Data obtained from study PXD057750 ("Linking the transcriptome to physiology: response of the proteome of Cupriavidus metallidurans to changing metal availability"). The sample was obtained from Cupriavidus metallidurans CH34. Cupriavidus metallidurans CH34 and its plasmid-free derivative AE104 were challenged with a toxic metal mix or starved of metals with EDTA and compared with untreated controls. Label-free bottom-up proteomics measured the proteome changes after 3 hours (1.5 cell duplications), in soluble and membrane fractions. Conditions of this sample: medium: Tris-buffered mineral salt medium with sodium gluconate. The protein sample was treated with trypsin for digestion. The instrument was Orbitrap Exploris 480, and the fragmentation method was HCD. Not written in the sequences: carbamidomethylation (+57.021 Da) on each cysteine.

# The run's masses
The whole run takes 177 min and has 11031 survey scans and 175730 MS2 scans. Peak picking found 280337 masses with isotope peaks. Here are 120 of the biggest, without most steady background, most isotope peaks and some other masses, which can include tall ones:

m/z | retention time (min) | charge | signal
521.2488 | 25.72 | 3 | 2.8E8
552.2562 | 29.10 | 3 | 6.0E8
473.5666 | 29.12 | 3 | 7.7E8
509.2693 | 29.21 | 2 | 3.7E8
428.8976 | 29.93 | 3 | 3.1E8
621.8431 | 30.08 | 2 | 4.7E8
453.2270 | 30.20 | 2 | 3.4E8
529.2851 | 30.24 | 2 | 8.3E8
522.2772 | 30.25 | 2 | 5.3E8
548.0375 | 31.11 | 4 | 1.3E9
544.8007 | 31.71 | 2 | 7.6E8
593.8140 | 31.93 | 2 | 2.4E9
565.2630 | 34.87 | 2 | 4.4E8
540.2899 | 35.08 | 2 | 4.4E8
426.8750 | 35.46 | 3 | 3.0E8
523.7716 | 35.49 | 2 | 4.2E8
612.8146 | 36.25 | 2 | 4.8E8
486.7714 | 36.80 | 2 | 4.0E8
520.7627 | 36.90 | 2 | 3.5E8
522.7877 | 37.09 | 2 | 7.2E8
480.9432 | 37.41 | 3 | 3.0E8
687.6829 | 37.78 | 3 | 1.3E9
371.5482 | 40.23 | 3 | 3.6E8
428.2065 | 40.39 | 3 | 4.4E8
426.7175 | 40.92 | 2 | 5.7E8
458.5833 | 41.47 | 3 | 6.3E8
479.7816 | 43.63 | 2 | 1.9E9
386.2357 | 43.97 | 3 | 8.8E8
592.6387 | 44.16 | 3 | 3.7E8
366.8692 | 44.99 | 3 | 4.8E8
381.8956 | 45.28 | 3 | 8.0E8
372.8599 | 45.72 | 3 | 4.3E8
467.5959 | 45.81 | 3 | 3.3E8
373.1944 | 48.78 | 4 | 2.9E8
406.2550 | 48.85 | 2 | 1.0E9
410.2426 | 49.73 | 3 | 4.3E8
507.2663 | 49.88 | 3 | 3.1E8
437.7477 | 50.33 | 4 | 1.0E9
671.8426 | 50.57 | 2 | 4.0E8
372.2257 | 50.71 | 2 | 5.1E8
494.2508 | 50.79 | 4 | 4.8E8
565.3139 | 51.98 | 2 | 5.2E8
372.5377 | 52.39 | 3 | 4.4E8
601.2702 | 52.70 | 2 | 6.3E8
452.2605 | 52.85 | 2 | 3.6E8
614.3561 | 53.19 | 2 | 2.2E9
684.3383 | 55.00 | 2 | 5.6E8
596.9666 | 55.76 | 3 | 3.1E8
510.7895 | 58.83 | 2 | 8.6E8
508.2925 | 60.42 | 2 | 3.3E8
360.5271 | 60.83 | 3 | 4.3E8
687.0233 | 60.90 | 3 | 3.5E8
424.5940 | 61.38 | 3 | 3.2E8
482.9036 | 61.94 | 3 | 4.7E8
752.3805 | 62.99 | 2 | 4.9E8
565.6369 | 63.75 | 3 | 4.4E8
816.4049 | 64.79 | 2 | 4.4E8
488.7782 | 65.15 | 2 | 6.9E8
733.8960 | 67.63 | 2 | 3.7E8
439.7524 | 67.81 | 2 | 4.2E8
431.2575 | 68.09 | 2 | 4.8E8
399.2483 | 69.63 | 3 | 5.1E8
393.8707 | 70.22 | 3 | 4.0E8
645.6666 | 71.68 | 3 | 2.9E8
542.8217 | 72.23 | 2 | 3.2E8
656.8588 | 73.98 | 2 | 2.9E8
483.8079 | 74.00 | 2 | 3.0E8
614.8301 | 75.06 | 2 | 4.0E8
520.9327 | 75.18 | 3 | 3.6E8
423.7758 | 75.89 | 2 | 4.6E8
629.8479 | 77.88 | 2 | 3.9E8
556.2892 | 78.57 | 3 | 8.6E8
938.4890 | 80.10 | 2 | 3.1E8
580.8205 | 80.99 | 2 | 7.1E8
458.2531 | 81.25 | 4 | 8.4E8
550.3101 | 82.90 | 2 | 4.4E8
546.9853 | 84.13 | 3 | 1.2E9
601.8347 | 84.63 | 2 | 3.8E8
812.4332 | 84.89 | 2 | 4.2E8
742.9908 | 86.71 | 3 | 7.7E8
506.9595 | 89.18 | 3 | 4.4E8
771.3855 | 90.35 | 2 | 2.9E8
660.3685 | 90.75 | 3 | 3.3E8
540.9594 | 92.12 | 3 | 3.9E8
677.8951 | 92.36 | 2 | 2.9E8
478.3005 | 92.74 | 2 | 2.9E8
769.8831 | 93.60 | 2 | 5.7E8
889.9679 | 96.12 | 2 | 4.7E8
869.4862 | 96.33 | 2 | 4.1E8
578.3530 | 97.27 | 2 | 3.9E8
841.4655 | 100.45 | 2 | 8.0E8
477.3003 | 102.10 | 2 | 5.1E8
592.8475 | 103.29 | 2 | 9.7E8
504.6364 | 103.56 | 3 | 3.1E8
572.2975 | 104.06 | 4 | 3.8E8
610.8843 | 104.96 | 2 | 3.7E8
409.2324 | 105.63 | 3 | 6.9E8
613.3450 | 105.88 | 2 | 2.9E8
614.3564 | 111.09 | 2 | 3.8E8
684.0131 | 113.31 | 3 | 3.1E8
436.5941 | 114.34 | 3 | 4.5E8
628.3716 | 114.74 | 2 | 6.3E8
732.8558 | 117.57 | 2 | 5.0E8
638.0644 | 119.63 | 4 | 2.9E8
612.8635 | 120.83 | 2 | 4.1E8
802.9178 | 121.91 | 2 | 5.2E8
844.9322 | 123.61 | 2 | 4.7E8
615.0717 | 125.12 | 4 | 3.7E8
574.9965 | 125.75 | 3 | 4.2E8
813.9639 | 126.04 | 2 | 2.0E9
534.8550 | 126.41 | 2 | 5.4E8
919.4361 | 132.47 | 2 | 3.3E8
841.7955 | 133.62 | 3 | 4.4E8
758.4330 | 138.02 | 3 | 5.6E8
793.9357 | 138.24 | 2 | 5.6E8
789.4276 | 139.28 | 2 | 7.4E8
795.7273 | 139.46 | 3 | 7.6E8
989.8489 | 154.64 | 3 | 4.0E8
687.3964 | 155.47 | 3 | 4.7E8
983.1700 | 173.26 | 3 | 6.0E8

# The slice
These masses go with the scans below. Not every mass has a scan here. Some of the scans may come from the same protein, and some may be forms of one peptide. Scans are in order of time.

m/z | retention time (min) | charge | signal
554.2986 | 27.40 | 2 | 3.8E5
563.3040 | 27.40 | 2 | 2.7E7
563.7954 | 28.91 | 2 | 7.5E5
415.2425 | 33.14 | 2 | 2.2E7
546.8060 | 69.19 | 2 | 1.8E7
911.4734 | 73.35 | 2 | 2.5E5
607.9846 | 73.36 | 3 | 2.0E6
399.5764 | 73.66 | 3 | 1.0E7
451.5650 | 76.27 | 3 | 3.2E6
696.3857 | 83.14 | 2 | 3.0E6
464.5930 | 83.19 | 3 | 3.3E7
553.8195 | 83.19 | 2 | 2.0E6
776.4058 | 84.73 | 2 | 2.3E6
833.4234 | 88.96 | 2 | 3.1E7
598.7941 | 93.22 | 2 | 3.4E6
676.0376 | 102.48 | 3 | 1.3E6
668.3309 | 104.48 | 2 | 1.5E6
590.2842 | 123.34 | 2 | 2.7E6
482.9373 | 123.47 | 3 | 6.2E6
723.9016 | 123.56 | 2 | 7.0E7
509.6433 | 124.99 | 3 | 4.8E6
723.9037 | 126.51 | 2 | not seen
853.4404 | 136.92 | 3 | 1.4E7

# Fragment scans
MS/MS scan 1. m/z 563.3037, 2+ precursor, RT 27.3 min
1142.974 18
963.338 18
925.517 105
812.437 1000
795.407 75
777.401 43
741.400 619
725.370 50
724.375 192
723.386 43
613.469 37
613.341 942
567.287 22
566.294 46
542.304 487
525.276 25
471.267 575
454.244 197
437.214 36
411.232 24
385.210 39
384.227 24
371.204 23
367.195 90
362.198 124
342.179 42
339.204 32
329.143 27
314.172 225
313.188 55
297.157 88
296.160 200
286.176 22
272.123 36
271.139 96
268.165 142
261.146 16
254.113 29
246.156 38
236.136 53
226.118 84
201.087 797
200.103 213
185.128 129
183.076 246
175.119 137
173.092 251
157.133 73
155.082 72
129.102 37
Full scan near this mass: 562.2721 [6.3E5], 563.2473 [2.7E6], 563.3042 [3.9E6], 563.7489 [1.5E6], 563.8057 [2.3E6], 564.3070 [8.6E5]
Sequence: EAIAQAAPQAR
Certainty: high, 99%
Runners-up: none in contention
Matched peaks: int(AI-CO) 157.13, a2 173.09, y1 175.12, b2-H2O 183.08, int(AI) 185.13, int(AQ) 200.10, b2 201.09, int(PQ) 226.12, y2 246.16, int(AQA) 271.14, a3 286.18, b3-H2O 296.16, int(APQ) 297.16, int(IAQ) 313.19, b3 314.17, int(AQAA) 342.18, b4-H2O 367.20, y7++ 371.20, int(AIAQ) 384.23, b4 385.21, y4-NH3 454.24, y4 471.27, y5-NH3 525.28, y5 542.30, b6-H2O 566.29, y6 613.34, y7-NH3 724.38, y7 741.40, y8-NH3 795.41, y8 812.44, y9 925.52

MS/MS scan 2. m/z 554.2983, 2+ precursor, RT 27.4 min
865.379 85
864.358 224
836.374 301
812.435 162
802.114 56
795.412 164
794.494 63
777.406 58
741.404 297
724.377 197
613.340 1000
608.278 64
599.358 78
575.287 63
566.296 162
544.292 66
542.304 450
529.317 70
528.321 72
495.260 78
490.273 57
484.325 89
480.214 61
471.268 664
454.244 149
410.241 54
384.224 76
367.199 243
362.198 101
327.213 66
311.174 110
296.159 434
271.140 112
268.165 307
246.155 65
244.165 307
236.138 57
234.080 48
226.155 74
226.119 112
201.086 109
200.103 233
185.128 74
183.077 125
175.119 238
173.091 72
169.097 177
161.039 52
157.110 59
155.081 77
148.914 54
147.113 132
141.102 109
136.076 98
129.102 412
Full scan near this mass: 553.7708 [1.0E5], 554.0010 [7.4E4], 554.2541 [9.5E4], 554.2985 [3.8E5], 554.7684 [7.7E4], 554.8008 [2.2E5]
Relative to scan 1, the neutral mass is about 18.01 Da lighter. The peaks in common include scan 1's y1, y2, y4, y5, y6, y7 and y8. Moved by the same mass: that scan's b2 to 183.08, b3 to 296.16, b4 to 367.20.
Sequence: (pyro)-EAIAQAAPQAR
Certainty: medium, 75%
Runners-up: none in contention
Matched peaks: int(AP-CO) 141.10, a2 155.08, y1-H2O 157.11, int(AP) 169.10, y1 175.12, b2 183.08, int(AI) 185.13, int(AQ) 200.10, int(PQ) 226.12, y2 246.16, a3 268.17, int(AQA) 271.14, b3 296.16, b4 367.20, int(AIAQ) 384.22, y4-NH3 454.24, y4 471.27, y10-NH3++ 490.27, b5 495.26, y5 542.30, b6 566.30, y6 613.34, y7-NH3 724.38, y7 741.40, y8-NH3 795.41, y8 812.44

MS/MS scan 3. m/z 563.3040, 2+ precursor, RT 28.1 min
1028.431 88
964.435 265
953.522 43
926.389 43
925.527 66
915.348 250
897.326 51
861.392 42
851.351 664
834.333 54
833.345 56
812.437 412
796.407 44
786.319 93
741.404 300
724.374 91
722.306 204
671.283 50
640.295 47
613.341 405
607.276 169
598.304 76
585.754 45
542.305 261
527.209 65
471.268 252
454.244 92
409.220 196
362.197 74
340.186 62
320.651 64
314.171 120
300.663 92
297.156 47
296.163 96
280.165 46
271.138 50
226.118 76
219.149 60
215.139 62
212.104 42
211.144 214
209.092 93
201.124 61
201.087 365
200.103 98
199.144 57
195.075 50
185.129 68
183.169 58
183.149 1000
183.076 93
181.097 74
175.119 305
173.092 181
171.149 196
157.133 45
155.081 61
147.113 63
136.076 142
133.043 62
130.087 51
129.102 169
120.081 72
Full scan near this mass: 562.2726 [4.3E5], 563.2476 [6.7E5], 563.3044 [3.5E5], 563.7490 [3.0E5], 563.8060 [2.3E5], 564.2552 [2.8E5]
The same precursor as scan 1. Recurring here: scan 1's b3, y1, y4, y5, y6, y7, y8 and y9.
Sequence: EAIAQAAPQAR
Certainty: high, 99%
Runners-up: none in contention
Matched peaks: a2 173.09, y1 175.12, b2-H2O 183.08, b2 201.09, int(AQA) 271.14, b3-H2O 296.16, int(APQ) 297.16, b3 314.17, y4-NH3 454.24, y4 471.27, y5 542.31, y6 613.34, y7-NH3 724.37, y7 741.40, y8 812.44, y9 925.53

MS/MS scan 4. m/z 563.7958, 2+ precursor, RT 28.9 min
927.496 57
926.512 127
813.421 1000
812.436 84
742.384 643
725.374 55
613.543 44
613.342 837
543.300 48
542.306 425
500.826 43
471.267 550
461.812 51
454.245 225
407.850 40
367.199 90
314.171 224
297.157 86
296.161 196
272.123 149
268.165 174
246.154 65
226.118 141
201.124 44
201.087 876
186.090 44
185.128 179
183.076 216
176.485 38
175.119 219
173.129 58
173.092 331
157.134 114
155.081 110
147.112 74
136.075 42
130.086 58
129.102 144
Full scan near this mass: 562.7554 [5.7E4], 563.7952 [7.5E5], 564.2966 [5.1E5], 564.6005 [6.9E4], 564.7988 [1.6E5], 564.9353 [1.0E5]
Against scan 3, the neutral mass is about 0.98 Da heavier. Recurring here: scan 3's b2, b3, y1, y4, y5 and y6. Shifted by that mass: scan 3's y7 to 742.38, y8 to 813.42, y9 to 926.51.
Sequence: EAIAQ(deam)AAPQAR
Certainty: high, 99%
Runners-up: none in contention
Matched peaks: int(AI-CO) 157.13, a2 173.09, y1 175.12, b2-H2O 183.08, int(AI) 185.13, b2 201.09, int(PQ) 226.12, y2 246.15, int(AQ(deam)A) 272.12, b3-H2O 296.16, int(APQ) 297.16, b3 314.17, b4-H2O 367.20, y4-NH3 454.25, y4 471.27, y5 542.31, y6 613.34, y7 742.38, y8 813.42, y9 926.51

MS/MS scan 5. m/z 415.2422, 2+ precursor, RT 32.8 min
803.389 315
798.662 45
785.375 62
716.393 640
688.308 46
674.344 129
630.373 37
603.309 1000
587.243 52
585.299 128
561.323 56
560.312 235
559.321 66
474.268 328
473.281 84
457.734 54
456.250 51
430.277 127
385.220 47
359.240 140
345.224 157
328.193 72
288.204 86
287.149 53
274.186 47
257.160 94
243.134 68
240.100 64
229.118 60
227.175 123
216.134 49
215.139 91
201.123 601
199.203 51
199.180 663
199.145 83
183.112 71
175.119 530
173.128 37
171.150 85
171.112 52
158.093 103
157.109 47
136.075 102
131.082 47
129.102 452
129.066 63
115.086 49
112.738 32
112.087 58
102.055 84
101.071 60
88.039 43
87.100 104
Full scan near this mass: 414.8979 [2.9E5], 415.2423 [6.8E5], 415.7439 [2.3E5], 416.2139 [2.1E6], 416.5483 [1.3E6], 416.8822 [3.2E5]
Sequence: ILEEAVR
Certainty: high, 99%
Runners-up: none in contention
Matched peaks: immonium E 102.06, immonium R-NH3 112.09, y1-H2O 157.11, y1-NH3 158.09, int(AV) 171.11, y1 175.12, a2 199.18, int(LE-CO) 215.14, b2 227.18, int(LE) 243.13, y2-NH3 257.16, y2 274.19, y3 345.22, y4 474.27, y5-H2O 585.30, y5 603.31, y6 716.39
Likely co-fragmented peptide: DLSKEDEAALR, charge 3, m/z 416.21; its peaks: b2 229.12, y2 288.20, y3 359.24, y4 430.28, y5 559.32, y6 674.34, y7 803.39

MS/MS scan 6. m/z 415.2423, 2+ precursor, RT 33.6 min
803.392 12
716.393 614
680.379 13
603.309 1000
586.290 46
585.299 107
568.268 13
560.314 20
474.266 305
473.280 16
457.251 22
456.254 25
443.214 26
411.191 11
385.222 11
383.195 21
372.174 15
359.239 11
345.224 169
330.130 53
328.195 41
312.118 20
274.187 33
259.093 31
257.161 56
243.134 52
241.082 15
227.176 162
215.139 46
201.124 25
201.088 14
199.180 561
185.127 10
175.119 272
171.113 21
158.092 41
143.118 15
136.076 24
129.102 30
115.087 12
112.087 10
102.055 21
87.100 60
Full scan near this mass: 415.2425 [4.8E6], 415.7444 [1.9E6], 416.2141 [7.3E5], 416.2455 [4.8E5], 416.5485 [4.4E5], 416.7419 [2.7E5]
The same precursor as scan 5. The peaks in common include scan 5's b2, y1, y2, y3, y4, y5 and y6.
Sequence: ILEEAVR
Certainty: high, 99%
Runners-up: none in contention
Matched peaks: immonium E 102.06, immonium R-NH3 112.09, int(AV-CO) 143.12, y1-NH3 158.09, int(AV) 171.11, y1 175.12, a2 199.18, int(EA) 201.09, int(LE-CO) 215.14, b2 227.18, int(EE-H2O) 241.08, int(LE) 243.13, y2-NH3 257.16, int(EE) 259.09, y2 274.19, int(EEA-H2O) 312.12, y3-NH3 328.20, int(EEA) 330.13, y3 345.22, int(LEE) 372.17, int(LEEA) 443.21, y4-H2O 456.25, y4 474.27, y5-H2O 585.30, y5 603.31, y6 716.39

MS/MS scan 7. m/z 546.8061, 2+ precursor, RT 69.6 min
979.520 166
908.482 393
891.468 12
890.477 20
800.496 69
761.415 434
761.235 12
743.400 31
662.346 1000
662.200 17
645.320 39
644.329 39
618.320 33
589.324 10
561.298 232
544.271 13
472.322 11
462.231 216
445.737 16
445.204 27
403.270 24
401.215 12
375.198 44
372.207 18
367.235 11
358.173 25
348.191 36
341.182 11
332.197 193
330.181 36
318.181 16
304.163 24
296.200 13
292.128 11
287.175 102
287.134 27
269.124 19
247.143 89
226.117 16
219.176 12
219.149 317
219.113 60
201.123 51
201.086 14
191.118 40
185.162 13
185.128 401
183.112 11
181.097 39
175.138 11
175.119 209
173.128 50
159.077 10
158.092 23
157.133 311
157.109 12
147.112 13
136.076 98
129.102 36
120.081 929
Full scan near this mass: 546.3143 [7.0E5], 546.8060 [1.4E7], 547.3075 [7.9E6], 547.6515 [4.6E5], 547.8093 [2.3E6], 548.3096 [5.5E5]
Sequence: LAFVTVSAER
Certainty: high, 99%
Runners-up: none in contention
Matched peaks: immonium F 120.08, y1-H2O 157.11, a2 157.13, y1-NH3 158.09, int(SA) 159.08, int(VT-CO) 173.13, y1 175.12, int(VT-H2O) 183.11, b2 185.13, int(AF-CO) 191.12, int(AE) 201.09, int(VT) 201.12, int(AF) 219.11, int(FV-CO) 219.15, int(FV) 247.14, y2-NH3 287.13, y2 304.16, int(AFV) 318.18, int(FVT-H2O) 330.18, b3 332.20, int(FVT) 348.19, y3-NH3 358.17, y7-H2O++ 372.21, y3 375.20, y4-NH3 445.20, y8-H2O++ 445.74, y4 462.23, y5-NH3 544.27, y5 561.30, y6-NH3 645.32, y6 662.35, y7-H2O 743.40, y7 761.42, y8-H2O 890.48, y8 908.48, y9 979.52

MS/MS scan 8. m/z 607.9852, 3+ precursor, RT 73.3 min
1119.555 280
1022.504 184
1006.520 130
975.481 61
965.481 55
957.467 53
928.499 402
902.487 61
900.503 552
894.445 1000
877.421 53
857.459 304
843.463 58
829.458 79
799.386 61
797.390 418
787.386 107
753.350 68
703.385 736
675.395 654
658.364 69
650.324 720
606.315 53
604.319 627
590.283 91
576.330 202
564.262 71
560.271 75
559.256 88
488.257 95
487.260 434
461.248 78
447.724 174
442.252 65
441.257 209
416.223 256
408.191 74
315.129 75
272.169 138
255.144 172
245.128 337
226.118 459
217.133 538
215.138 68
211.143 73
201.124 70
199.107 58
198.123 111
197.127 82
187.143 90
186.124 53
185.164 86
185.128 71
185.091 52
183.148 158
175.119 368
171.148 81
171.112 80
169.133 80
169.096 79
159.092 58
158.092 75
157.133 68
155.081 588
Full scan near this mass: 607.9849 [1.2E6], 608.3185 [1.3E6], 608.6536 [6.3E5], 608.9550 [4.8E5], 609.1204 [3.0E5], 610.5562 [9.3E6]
Sequence: RNVAYVPGAPFYAGSPR
Certainty: high, 99%
Runners-up: none in contention
Matched peaks: int(PG) 155.08, y1-NH3 158.09, int(AP) 169.10, int(VP-CO) 169.13, int(VA) 171.11, y1 175.12, int(SP) 185.09, int(VP) 197.13, int(PF-CO) 217.13, int(PGA) 226.12, int(PF) 245.13, y2-NH3 255.14, y2 272.17, int(PFY) 408.19, y4 416.22, b4 441.26, y8++ 447.72, y5 487.26, b5 604.32, y6 650.32, a6 675.40, b6 703.39, y7 797.39, b8 857.46, y8-NH3 877.42, y8 894.45, a9 900.50, b9 928.50, y9 965.48, y10 1022.50, y11 1119.56

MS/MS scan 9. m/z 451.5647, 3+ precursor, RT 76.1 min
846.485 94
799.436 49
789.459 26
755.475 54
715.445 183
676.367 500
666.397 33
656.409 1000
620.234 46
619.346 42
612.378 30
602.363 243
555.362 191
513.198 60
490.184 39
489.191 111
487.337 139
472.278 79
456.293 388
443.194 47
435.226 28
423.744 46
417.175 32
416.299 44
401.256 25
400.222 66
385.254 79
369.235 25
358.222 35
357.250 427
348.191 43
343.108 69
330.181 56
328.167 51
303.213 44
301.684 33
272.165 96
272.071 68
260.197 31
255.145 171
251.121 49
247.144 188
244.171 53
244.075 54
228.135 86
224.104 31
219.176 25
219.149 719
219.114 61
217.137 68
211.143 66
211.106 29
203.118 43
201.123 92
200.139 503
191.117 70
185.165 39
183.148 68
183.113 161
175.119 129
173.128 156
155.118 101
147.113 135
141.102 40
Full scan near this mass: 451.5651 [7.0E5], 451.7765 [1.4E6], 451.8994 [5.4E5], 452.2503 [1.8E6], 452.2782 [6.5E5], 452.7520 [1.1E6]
Sequence: QCAFMLDALKR
Certainty: high, 99%
Runners-up: none in contention
Matched peaks: y1 175.12, y3-NH3++ 200.14, y4++ 244.17, b2-NH3 272.07, y5++ 301.68, y2 303.21, b3-NH3 343.11, y6++ 358.22, y3 416.30, y7++ 423.74, y4 487.34, b4-H2O 489.19, b4-NH3 490.18, y5 602.36, b5-H2O 620.23, y6 715.45, y7 846.49
Likely co-fragmented peptide: FVTVALPR, charge 2, m/z 451.78; its peaks: b2 247.14, b3 348.19, y3 385.25, y4 456.29, y5 555.36, y6 656.41, y7 755.48

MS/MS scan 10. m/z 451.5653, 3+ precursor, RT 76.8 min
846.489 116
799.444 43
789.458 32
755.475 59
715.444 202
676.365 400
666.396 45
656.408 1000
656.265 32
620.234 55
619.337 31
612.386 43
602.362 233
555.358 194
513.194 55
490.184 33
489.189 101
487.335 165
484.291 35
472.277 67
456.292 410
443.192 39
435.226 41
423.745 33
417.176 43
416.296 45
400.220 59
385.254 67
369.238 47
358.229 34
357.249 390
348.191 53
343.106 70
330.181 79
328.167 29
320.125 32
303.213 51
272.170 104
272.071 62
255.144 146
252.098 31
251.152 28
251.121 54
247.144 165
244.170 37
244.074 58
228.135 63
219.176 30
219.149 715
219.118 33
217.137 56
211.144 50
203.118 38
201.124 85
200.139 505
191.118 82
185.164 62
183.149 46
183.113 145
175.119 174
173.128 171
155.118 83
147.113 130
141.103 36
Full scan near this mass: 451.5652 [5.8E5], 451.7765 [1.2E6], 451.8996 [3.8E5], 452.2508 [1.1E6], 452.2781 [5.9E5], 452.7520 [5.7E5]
The same precursor as scan 9. Shared peaks include that scan's y3, y4, y4++, y5, y6, y6++, y7 and y7++.
Sequence: QCAFMLDALKR
Certainty: high, 99%
Runners-up: none in contention
Matched peaks: y1 175.12, y3-NH3++ 200.14, y4++ 244.17, b2-NH3 272.07, y2 303.21, b3-NH3 343.11, y6++ 358.23, y3 416.30, y7++ 423.75, y4 487.34, b4-H2O 489.19, y5 602.36, b5-H2O 620.23, y6 715.44, y7 846.49
Likely co-fragmented peptide: FVTVALPR, charge 2, m/z 451.78; its peaks: b2 247.14, y2 272.17, b3 348.19, y3 385.25, y4 456.29, y5 555.36, y6 656.41, y7 755.48

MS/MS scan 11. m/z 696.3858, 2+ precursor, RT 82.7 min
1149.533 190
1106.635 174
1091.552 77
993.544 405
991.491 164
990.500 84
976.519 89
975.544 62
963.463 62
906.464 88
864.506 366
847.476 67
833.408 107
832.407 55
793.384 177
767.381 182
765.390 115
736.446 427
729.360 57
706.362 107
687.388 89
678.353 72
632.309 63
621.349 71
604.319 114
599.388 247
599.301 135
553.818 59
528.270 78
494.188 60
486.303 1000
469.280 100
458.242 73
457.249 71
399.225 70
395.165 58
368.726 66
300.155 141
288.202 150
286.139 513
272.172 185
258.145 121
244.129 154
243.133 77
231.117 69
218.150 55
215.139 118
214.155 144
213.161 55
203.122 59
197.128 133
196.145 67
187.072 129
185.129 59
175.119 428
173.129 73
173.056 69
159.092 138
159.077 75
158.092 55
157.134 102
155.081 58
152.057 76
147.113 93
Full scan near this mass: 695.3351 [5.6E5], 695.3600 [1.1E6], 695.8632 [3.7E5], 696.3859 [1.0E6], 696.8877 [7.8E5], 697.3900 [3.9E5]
Sequence: DGLLEQHIPTIR
Certainty: high, 99%
Runners-up: none in contention
Matched peaks: y1-NH3 158.09, b2 173.06, y1 175.12, int(TI-H2O) 197.13, int(TI) 215.14, int(LE) 243.13, a3 258.15, b3 286.14, y2 288.20, y6++ 368.73, int(EQH) 395.17, b4 399.23, y4-NH3 469.28, y4 486.30, b5 528.27, y9++ 553.82, y5 599.39, precursor-H2O++ 687.39, y6 736.45, a7 765.39, b7 793.38, y7-NH3 847.48, y7 864.51, b8 906.46, y8-H2O 975.54, y8-NH3 976.52, y8 993.54, y9 1106.64

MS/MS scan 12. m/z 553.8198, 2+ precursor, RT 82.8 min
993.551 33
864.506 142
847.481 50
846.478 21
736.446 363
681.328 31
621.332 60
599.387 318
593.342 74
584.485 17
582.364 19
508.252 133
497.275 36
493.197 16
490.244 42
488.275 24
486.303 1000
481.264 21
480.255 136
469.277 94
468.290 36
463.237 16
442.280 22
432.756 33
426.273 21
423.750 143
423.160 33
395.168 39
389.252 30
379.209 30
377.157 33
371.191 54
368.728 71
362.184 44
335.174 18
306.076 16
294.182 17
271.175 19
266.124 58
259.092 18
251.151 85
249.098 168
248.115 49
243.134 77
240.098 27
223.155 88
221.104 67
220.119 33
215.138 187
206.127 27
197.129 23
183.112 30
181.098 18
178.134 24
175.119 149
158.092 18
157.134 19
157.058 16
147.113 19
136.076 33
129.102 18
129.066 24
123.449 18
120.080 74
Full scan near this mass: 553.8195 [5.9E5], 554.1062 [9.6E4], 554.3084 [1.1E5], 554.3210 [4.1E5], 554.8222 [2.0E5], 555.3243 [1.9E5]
Compared with scan 11, this peptide measures about 285.13 Da lighter. The peaks in common include scan 11's y1, y4, y5, y6, y6++, y7 and y8. Shifted by that mass: scan 11's b5 to 243.13 (b2 here), b7 to 508.25 (b4 here), b8 to 621.33 (b5 here).
Sequence: LEQHIPTIR
Certainty: high, 99%
Runners-up: none in contention
Matched peaks: y1-NH3 158.09, y1 175.12, a2 215.14, int(HI-CO) 223.16, b2 243.13, int(HI) 251.15, int(QH) 266.12, y2-NH3 271.18, y6++ 368.73, b3 371.19, int(EQH-H2O) 377.16, int(QHI) 379.21, y3 389.25, int(EQH) 395.17, y7-H2O++ 423.75, y7++ 432.76, y4-H2O 468.29, y4-NH3 469.28, a4 480.26, y4 486.30, y8-H2O++ 488.28, b4-H2O 490.24, y8++ 497.28, b4 508.25, y5-NH3 582.36, a5 593.34, y5 599.39, b5 621.33, y6 736.45, y7-NH3 847.48, y7 864.51, y8 993.55

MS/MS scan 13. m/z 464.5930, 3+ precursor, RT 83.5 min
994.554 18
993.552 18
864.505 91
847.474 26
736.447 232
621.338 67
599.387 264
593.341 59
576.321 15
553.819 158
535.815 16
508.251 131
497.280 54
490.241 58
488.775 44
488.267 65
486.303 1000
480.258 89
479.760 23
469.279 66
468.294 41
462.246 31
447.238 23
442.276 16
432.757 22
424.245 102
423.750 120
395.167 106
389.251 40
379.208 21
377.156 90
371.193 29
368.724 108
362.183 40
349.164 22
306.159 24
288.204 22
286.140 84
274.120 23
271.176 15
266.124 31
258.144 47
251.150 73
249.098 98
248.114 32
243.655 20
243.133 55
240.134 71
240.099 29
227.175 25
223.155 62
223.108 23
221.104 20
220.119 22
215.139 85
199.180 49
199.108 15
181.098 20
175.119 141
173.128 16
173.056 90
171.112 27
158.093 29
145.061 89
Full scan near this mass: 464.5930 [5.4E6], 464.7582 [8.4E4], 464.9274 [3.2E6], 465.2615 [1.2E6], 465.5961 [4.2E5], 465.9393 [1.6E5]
The same neutral mass as scan 11, in a different charge state. The peaks in common include scan 11's y2, y4, y5, y6, y6++, y7, y8 and y9++.
Sequence: DGLLEQHIPTIR
Certainty: high, 99%
Runners-up: none in contention
Matched peaks: a2 145.06, y1-NH3 158.09, int(GL) 171.11, b2 173.06, y1 175.12, int(PT-H2O) 181.10, int(PT) 199.11, int(LL-CO) 199.18, int(TI) 215.14, int(HI-CO) 223.16, int(LL) 227.18, int(LE) 243.13, y4++ 243.66, int(HI) 251.15, a3 258.14, int(QH) 266.12, y2-NH3 271.18, b3 286.14, y2 288.20, y6++ 368.72, int(LEQ) 371.19, int(EQH-H2O) 377.16, int(QHI) 379.21, y3 389.25, int(EQH) 395.17, y7-H2O++ 423.75, y7-NH3++ 424.25, y7++ 432.76, y4-H2O 468.29, y4-NH3 469.28, y4 486.30, y8++ 497.28, int(LEQH) 508.25, y9++ 553.82, y5 599.39, y6 736.45, y7-NH3 847.47, y7 864.51, y8 993.55, y8 isotope 994.55

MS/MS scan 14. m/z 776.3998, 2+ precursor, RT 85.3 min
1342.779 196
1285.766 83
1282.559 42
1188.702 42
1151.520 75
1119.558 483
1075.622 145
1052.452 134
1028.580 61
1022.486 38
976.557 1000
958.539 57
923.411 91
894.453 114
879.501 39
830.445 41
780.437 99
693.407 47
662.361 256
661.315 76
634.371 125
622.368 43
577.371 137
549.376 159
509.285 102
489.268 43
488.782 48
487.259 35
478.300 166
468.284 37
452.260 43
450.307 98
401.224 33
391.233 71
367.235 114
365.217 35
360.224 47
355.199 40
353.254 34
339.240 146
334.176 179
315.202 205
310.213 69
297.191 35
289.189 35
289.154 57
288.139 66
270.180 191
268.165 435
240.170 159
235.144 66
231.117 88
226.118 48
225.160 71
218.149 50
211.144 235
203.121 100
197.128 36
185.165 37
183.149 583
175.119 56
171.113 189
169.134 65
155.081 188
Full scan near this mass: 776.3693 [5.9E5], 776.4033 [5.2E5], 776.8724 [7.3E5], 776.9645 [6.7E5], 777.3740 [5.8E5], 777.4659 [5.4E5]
Compared with scan 8, the neutral mass is about 270.15 Da lighter. Recurring here: scan 8's y1, y5, y8 and y11. Moved by the same mass: that scan's b4 to 171.11 (b2 here), b5 to 334.18 (b3 here).
Sequence: VAYVPGAPFYAGSPR
Certainty: medium, 65%
Runners-up: none in contention
Matched peaks: b2 171.11, y1 175.12, b3 334.18, y5 487.26, y8 894.45, y11 1119.56

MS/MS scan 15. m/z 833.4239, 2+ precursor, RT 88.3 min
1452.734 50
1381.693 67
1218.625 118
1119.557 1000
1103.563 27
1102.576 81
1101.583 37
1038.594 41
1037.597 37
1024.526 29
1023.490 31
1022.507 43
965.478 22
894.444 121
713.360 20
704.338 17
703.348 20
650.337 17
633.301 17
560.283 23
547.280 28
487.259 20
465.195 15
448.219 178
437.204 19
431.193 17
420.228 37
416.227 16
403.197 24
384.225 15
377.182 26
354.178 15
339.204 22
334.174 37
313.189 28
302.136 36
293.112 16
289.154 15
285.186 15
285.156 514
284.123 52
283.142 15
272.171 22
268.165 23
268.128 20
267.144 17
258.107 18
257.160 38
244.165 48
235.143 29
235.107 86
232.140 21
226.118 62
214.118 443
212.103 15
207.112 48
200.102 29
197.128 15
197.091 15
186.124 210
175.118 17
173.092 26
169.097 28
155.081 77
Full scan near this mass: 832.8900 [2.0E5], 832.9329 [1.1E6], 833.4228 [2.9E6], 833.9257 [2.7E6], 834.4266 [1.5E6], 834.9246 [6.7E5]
Against scan 8, the neutral mass is about 156.10 Da lighter. Shared peaks include that scan's y1, y2, y4, y5, y8, y9, y10 and y11. Moved by the same mass: scan 8's b4 to 285.16 (b3 here), b5 to 448.22 (b4 here), b6 to 547.28 (b5 here).
Sequence: NVAYVPGAPFYAGSPR
Certainty: high, 99%
Runners-up: none in contention
Matched peaks: int(PG) 155.08, int(AP) 169.10, y1 175.12, a2 186.12, b2-NH3 197.09, int(VP) 197.13, int(AY-CO) 207.11, b2 214.12, int(PGA) 226.12, int(AY) 235.11, a3 257.16, b3-H2O 267.14, b3-NH3 268.13, y2 272.17, b3 285.16, int(VAY) 334.17, y4 416.23, b4-NH3 431.19, b4 448.22, y5 487.26, b5 547.28, y11++ 560.28, y6-NH3 633.30, y8 894.44, y9 965.48, y10 1022.51, y11 1119.56, y12 1218.63, y13 1381.69, y14 1452.73

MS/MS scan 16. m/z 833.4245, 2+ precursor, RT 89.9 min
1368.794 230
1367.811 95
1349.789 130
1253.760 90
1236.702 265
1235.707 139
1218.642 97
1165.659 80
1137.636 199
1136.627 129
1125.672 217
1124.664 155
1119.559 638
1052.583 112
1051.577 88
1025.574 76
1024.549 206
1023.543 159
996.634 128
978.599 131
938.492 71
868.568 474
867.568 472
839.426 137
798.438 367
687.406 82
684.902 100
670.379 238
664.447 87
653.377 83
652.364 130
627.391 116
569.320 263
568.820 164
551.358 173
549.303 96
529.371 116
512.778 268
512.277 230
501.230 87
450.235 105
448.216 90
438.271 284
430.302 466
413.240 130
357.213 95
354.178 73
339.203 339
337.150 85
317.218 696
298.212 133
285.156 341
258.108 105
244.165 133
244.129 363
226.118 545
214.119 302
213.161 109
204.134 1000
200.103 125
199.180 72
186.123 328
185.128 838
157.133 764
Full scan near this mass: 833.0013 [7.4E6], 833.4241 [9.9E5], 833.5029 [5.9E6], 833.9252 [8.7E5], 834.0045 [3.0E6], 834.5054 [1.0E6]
Same precursor as scan 15, but 2 min later. The peaks in common include scan 15's b2, b3, b4 and y11.
Sequence: NVAYVPGAPFYAGSPR
Certainty: fairly high, 90%
Runners-up: none in contention
Matched peaks: a2 186.12, b2 214.12, b3 285.16, b4 448.22, y11 1119.56

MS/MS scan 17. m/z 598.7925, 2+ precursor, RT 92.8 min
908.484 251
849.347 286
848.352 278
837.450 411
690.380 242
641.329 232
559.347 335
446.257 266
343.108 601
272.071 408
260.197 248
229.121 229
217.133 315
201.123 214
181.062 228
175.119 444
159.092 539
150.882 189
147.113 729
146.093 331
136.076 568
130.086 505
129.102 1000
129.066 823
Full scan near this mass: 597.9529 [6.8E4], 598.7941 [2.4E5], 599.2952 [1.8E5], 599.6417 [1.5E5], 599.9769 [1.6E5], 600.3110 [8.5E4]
Compared with scan 9, the neutral mass is about 156.10 Da lighter. Shifted by that mass: scan 9's y2 to 147.11 (y1 here), y3 to 260.20 (y2 here), y5 to 446.26 (y4 here), y6 to 559.35 (y5 here), y7 to 690.38 (y6 here).
Sequence: QCAFMLDALK
Certainty: high, 99%
Runners-up: none in contention
Matched peaks: y1-H2O 129.10, y1-NH3 130.09, y1 147.11, y2 260.20, b2-NH3 272.07, b3-NH3 343.11, y4 446.26, y5 559.35, y6 690.38, y7 837.45, b7-H2O 848.35, y8 908.48

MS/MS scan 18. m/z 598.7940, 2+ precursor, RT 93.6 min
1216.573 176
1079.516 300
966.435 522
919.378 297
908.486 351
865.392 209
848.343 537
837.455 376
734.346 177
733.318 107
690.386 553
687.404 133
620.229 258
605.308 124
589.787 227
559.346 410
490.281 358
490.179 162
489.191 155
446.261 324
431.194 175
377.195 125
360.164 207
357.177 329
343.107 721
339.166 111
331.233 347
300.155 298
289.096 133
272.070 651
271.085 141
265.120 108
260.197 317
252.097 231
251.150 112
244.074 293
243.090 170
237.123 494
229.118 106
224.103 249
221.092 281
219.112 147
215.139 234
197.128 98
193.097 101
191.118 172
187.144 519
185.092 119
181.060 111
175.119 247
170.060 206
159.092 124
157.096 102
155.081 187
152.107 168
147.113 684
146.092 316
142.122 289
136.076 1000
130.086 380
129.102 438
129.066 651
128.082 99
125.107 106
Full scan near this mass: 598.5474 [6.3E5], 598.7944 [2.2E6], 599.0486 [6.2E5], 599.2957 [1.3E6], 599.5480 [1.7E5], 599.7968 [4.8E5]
Same precursor as scan 17. Shared peaks include scan 17's y1, y2, y4, y5, y6, y7 and y8.
Sequence: QCAFMLDALK
Certainty: high, 99%
Runners-up: none in contention
Matched peaks: y1-H2O 129.10, y1-NH3 130.09, y1 147.11, y2 260.20, b2-H2O 271.09, b2-NH3 272.07, b2 289.10, int(LDA) 300.16, y3 331.23, b3-NH3 343.11, int(MLDA) 431.19, y4 446.26, b4-H2O 489.19, b4-NH3 490.18, y5 559.35, precursor-H2O++ 589.79, b5-H2O 620.23, y6 690.39, b6-H2O 733.32, y7 837.46, b7-H2O 848.34, y8 908.49, b8-H2O 919.38

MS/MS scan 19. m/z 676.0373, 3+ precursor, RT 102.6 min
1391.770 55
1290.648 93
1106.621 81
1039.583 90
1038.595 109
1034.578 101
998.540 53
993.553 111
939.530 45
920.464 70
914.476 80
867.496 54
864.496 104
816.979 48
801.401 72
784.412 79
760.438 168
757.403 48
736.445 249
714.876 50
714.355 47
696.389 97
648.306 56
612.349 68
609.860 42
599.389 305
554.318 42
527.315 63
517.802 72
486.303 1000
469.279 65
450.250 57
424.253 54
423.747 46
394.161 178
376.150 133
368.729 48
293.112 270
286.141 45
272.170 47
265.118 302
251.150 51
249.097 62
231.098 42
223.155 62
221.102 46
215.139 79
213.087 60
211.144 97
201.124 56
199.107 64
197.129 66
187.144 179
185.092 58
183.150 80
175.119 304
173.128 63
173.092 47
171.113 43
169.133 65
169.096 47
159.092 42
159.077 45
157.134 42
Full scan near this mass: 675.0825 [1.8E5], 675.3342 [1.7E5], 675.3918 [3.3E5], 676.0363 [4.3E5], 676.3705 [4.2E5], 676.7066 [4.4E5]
Compared with scan 13, this peptide measures about 634.33 Da heavier. The peaks in common include scan 13's y1, y4, y5, y6, y6++, y7 and y8. Shifted by that mass: scan 13's b3 to 920.46 (b8 here).
Sequence: YETIKDGLLEQHIPTIR
Certainty: high, 99%
Runners-up: none in contention
Matched peaks: int(GL) 171.11, y1 175.12, int(IP-CO) 183.15, int(TI-CO) 187.14, int(TI-H2O) 197.13, int(PT) 199.11, int(IP) 211.14, int(ET-H2O) 213.09, int(TI) 215.14, int(HI-CO) 223.16, int(ET) 231.10, int(HI) 251.15, a2 265.12, int(DGL) 286.14, b2 293.11, y6++ 368.73, b3-H2O 376.15, b3 394.16, y7-H2O++ 423.75, y4-NH3 469.28, y4 486.30, y5 599.39, y12++ 696.39, b12++ 714.36, y6 736.45, y13++ 760.44, y14++ 816.98, y7 864.50, y15++ 867.50, b8 920.46, y8 993.55, y9 1106.62, b11 1290.65, y12 1391.77

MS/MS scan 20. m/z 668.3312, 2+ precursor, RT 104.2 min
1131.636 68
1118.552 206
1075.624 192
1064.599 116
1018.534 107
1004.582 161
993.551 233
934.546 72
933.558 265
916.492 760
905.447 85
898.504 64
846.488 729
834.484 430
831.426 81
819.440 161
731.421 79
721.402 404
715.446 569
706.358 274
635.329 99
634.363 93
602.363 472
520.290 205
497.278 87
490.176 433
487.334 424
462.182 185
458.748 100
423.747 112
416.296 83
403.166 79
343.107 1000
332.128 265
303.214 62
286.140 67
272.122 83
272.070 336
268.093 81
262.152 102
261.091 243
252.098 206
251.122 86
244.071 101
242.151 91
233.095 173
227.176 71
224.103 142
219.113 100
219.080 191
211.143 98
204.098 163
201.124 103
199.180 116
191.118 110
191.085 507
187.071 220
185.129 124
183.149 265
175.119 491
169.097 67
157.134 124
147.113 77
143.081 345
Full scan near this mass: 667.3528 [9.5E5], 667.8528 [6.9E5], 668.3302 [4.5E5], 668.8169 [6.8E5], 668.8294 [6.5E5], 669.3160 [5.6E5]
Relative to scan 9, this peptide measures about 17.02 Da lighter. Recurring here: that scan's y1, y2, y3, y4, y5, y6, y7 and y7++.
Sequence: (pyro)-QCAFMLDALKR
Certainty: high, 99%
Runners-up: none in contention
Matched peaks: y1 175.12, a2 244.07, b2 272.07, y2 303.21, b3 343.11, y3 416.30, y7++ 423.75, a4 462.18, y4 487.33, b4 490.18, y8++ 497.28, y5 602.36, y6 715.45, y7 846.49, y8 993.55, y9 1064.60
Likely co-fragmented peptide: SMSDPIADMLTR, charge 2, m/z 668.81; its peaks: b2 219.08, y4 520.29, y6 706.36, y7 819.44, y8 916.49, y10 1118.55

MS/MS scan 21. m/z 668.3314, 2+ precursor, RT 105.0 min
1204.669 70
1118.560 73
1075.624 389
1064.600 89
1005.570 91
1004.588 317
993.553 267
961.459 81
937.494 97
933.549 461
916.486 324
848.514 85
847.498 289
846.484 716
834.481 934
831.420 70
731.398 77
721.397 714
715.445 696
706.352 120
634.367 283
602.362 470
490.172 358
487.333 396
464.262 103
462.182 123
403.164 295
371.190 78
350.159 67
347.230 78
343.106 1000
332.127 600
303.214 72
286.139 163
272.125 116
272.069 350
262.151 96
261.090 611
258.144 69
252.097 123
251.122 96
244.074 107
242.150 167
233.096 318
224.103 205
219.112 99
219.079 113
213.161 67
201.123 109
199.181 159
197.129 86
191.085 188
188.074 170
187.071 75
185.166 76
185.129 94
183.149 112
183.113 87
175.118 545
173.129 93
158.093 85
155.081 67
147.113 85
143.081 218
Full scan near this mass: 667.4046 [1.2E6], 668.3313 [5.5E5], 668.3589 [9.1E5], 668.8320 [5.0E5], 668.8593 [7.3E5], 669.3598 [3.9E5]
The same precursor as scan 20. Recurring here: scan 20's y1, y2, y4, y5, y6, y7, y8 and y9.
Sequence: (pyro)-QCAFMLDALKR
Certainty: high, 99%
Runners-up: none in contention
Matched peaks: y1-NH3 158.09, y1 175.12, a2 244.07, b2 272.07, y2 303.21, b3 343.11, a4 462.18, y4 487.33, b4 490.17, y5 602.36, y6 715.45, y7 846.48, y8 993.55, y9 1064.60

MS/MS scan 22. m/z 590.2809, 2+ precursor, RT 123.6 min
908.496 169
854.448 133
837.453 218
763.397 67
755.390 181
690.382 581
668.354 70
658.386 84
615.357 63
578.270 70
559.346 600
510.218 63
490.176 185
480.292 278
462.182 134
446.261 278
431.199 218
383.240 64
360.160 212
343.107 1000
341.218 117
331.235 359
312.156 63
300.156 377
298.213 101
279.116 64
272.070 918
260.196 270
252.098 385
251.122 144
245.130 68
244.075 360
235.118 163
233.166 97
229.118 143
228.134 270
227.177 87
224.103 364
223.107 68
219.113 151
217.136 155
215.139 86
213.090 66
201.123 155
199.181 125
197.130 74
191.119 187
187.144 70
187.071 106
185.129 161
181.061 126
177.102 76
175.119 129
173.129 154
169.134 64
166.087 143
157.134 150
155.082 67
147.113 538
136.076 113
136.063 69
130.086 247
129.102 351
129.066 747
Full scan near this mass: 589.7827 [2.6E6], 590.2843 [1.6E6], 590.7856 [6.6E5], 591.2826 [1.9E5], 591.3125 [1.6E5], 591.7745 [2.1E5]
Compared with scan 17, the neutral mass is about 17.02 Da lighter. Shared peaks include that scan's y1, y2, y4, y5, y6, y7 and y8.
Sequence: (pyro)-QCAFMLDALK
Certainty: high, 99%
Runners-up: none in contention
Matched peaks: y1-H2O 129.10, y1-NH3 130.09, y1 147.11, int(AL-CO) 157.13, int(AL) 185.13, int(DA) 187.07, int(AF-CO) 191.12, int(LD-CO) 201.12, int(ML-CO) 217.14, int(AF) 219.11, int(LD) 229.12, a2 244.08, int(ML) 245.13, int(FM-CO) 251.12, y2 260.20, b2 272.07, int(FM) 279.12, int(LDA) 300.16, y3 331.24, b3 343.11, int(MLD) 360.16, int(MLDA) 431.20, y4 446.26, a4 462.18, b4 490.18, y5 559.35, y6 690.38, y7 837.45, y8 908.50

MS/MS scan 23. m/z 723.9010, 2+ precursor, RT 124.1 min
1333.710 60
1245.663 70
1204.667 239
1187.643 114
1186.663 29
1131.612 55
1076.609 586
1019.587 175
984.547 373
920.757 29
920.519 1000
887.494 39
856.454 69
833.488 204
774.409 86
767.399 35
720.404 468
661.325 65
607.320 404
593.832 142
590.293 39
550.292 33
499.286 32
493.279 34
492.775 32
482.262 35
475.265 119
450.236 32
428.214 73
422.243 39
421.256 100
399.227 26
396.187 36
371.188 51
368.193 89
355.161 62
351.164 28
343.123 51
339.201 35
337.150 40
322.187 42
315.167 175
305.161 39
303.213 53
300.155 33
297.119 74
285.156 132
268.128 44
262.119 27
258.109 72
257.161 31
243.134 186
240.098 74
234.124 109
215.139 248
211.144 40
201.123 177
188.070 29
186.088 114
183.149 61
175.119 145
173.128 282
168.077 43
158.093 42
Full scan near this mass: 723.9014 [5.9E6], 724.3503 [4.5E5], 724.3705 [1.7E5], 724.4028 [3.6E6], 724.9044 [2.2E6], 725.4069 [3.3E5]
Sequence: IEQGVSILGEVFR
Certainty: high, 99%
Runners-up: none in contention
Matched peaks: y1-NH3 158.09, int(SI-CO) 173.13, y1 175.12, int(QG) 186.09, int(SI) 201.12, a2 215.14, int(EQ-H2O) 240.10, b2 243.13, int(EQ) 258.11, int(QGV) 285.16, int(LGE) 300.16, y2-NH3 305.16, y2 322.19, int(LGEV) 399.23, y3 421.26, b4 428.21, y4 550.29, y5-NH3 590.29, y11-H2O++ 593.83, y5 607.32, y6 720.40, y7 833.49, y8 920.52, y9 1019.59, y10 1076.61, y11-H2O 1186.66, y11-NH3 1187.64, y11 1204.67, y12 1333.71

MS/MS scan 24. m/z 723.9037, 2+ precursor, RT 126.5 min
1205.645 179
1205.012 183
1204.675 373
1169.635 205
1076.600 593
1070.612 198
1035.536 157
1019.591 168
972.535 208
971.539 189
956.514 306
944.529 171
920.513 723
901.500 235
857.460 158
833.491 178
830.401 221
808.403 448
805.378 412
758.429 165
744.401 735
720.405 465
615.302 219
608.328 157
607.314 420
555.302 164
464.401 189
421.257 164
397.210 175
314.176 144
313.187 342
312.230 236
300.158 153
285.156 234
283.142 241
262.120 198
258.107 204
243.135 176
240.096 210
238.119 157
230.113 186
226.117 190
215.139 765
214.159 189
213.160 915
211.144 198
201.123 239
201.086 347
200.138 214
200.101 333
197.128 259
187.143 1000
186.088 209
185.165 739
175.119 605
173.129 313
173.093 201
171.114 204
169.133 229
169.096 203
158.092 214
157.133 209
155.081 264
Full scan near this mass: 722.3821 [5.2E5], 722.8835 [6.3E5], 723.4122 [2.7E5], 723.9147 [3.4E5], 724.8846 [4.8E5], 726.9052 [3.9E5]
The same precursor as scan 23, but 2 min later. Shared peaks include scan 23's y3, y5, y6, y7, y8, y9, y10 and y11.
Sequence: IEQGVSILGEVFR
Certainty: high, 99%
Runners-up: none in contention
Matched peaks: y1-NH3 158.09, y1 175.12, a2 215.14, b2 243.14, int(QGV) 285.16, int(LGE) 300.16, y3 421.26, y5 607.31, y6 720.41, y7 833.49, y8 920.51, y9 1019.59, y10 1076.60, y11 1204.68

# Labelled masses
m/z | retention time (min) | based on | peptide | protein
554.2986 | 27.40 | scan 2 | (pyro)-EAIAQAAPQAR (uncertain) | Aminotransferase family protein (Q1LKD6), if the peptide is right
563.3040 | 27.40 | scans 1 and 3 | EAIAQAAPQAR | Aminotransferase family protein (Q1LKD6)
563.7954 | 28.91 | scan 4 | EAIAQ(deam)AAPQAR | Aminotransferase family protein (Q1LKD6)
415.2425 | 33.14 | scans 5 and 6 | ILEEAVR | Aminotransferase family protein (Q1LKD6)
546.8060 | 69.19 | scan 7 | LAFVTVSAER | Aminotransferase family protein (Q1LKD6)
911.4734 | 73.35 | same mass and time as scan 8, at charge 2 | RNVAYVPGAPFYAGSPR | Aminotransferase family protein (Q1LKD6)
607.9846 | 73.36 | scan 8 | RNVAYVPGAPFYAGSPR | Aminotransferase family protein (Q1LKD6)
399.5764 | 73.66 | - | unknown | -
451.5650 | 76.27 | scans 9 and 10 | QCAFMLDALKR | Aminotransferase family protein (Q1LKD6)
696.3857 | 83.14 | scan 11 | DGLLEQHIPTIR | Aminotransferase family protein (Q1LKD6)
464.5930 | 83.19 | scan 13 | DGLLEQHIPTIR | Aminotransferase family protein (Q1LKD6)
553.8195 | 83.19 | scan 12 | LEQHIPTIR | Aminotransferase family protein (Q1LKD6)
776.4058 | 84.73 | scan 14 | VAYVPGAPFYAGSPR (uncertain) | Aminotransferase family protein (Q1LKD6), if the peptide is right
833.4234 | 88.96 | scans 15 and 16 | NVAYVPGAPFYAGSPR | Aminotransferase family protein (Q1LKD6)
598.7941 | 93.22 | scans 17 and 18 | QCAFMLDALK | Aminotransferase family protein (Q1LKD6)
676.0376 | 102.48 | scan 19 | YETIKDGLLEQHIPTIR | Aminotransferase family protein (Q1LKD6)
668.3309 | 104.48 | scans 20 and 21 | (pyro)-QCAFMLDALKR | Aminotransferase family protein (Q1LKD6)
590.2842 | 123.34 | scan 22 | (pyro)-QCAFMLDALK | Aminotransferase family protein (Q1LKD6)
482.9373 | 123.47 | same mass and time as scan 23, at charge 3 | IEQGVSILGEVFR | Aminotransferase family protein (Q1LKD6)
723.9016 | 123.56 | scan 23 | IEQGVSILGEVFR | Aminotransferase family protein (Q1LKD6)
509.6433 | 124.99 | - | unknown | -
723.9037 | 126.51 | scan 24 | IEQGVSILGEVFR | Aminotransferase family protein (Q1LKD6)
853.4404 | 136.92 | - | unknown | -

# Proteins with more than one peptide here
- Scans 1, 3, 4, 5, 6, 7, 8, 9, 10, 11, 12, 13, 15, 16, 17, 18, 19, 20, 21, 22, 23 and 24: 11 peptides of Aminotransferase family protein (Rmet_2513, Q1LKD6). These scans cover residues 278-294, 300-310, 340-363 and 369-402 of its 404 residues. Scans 2 and 14 may belong here too.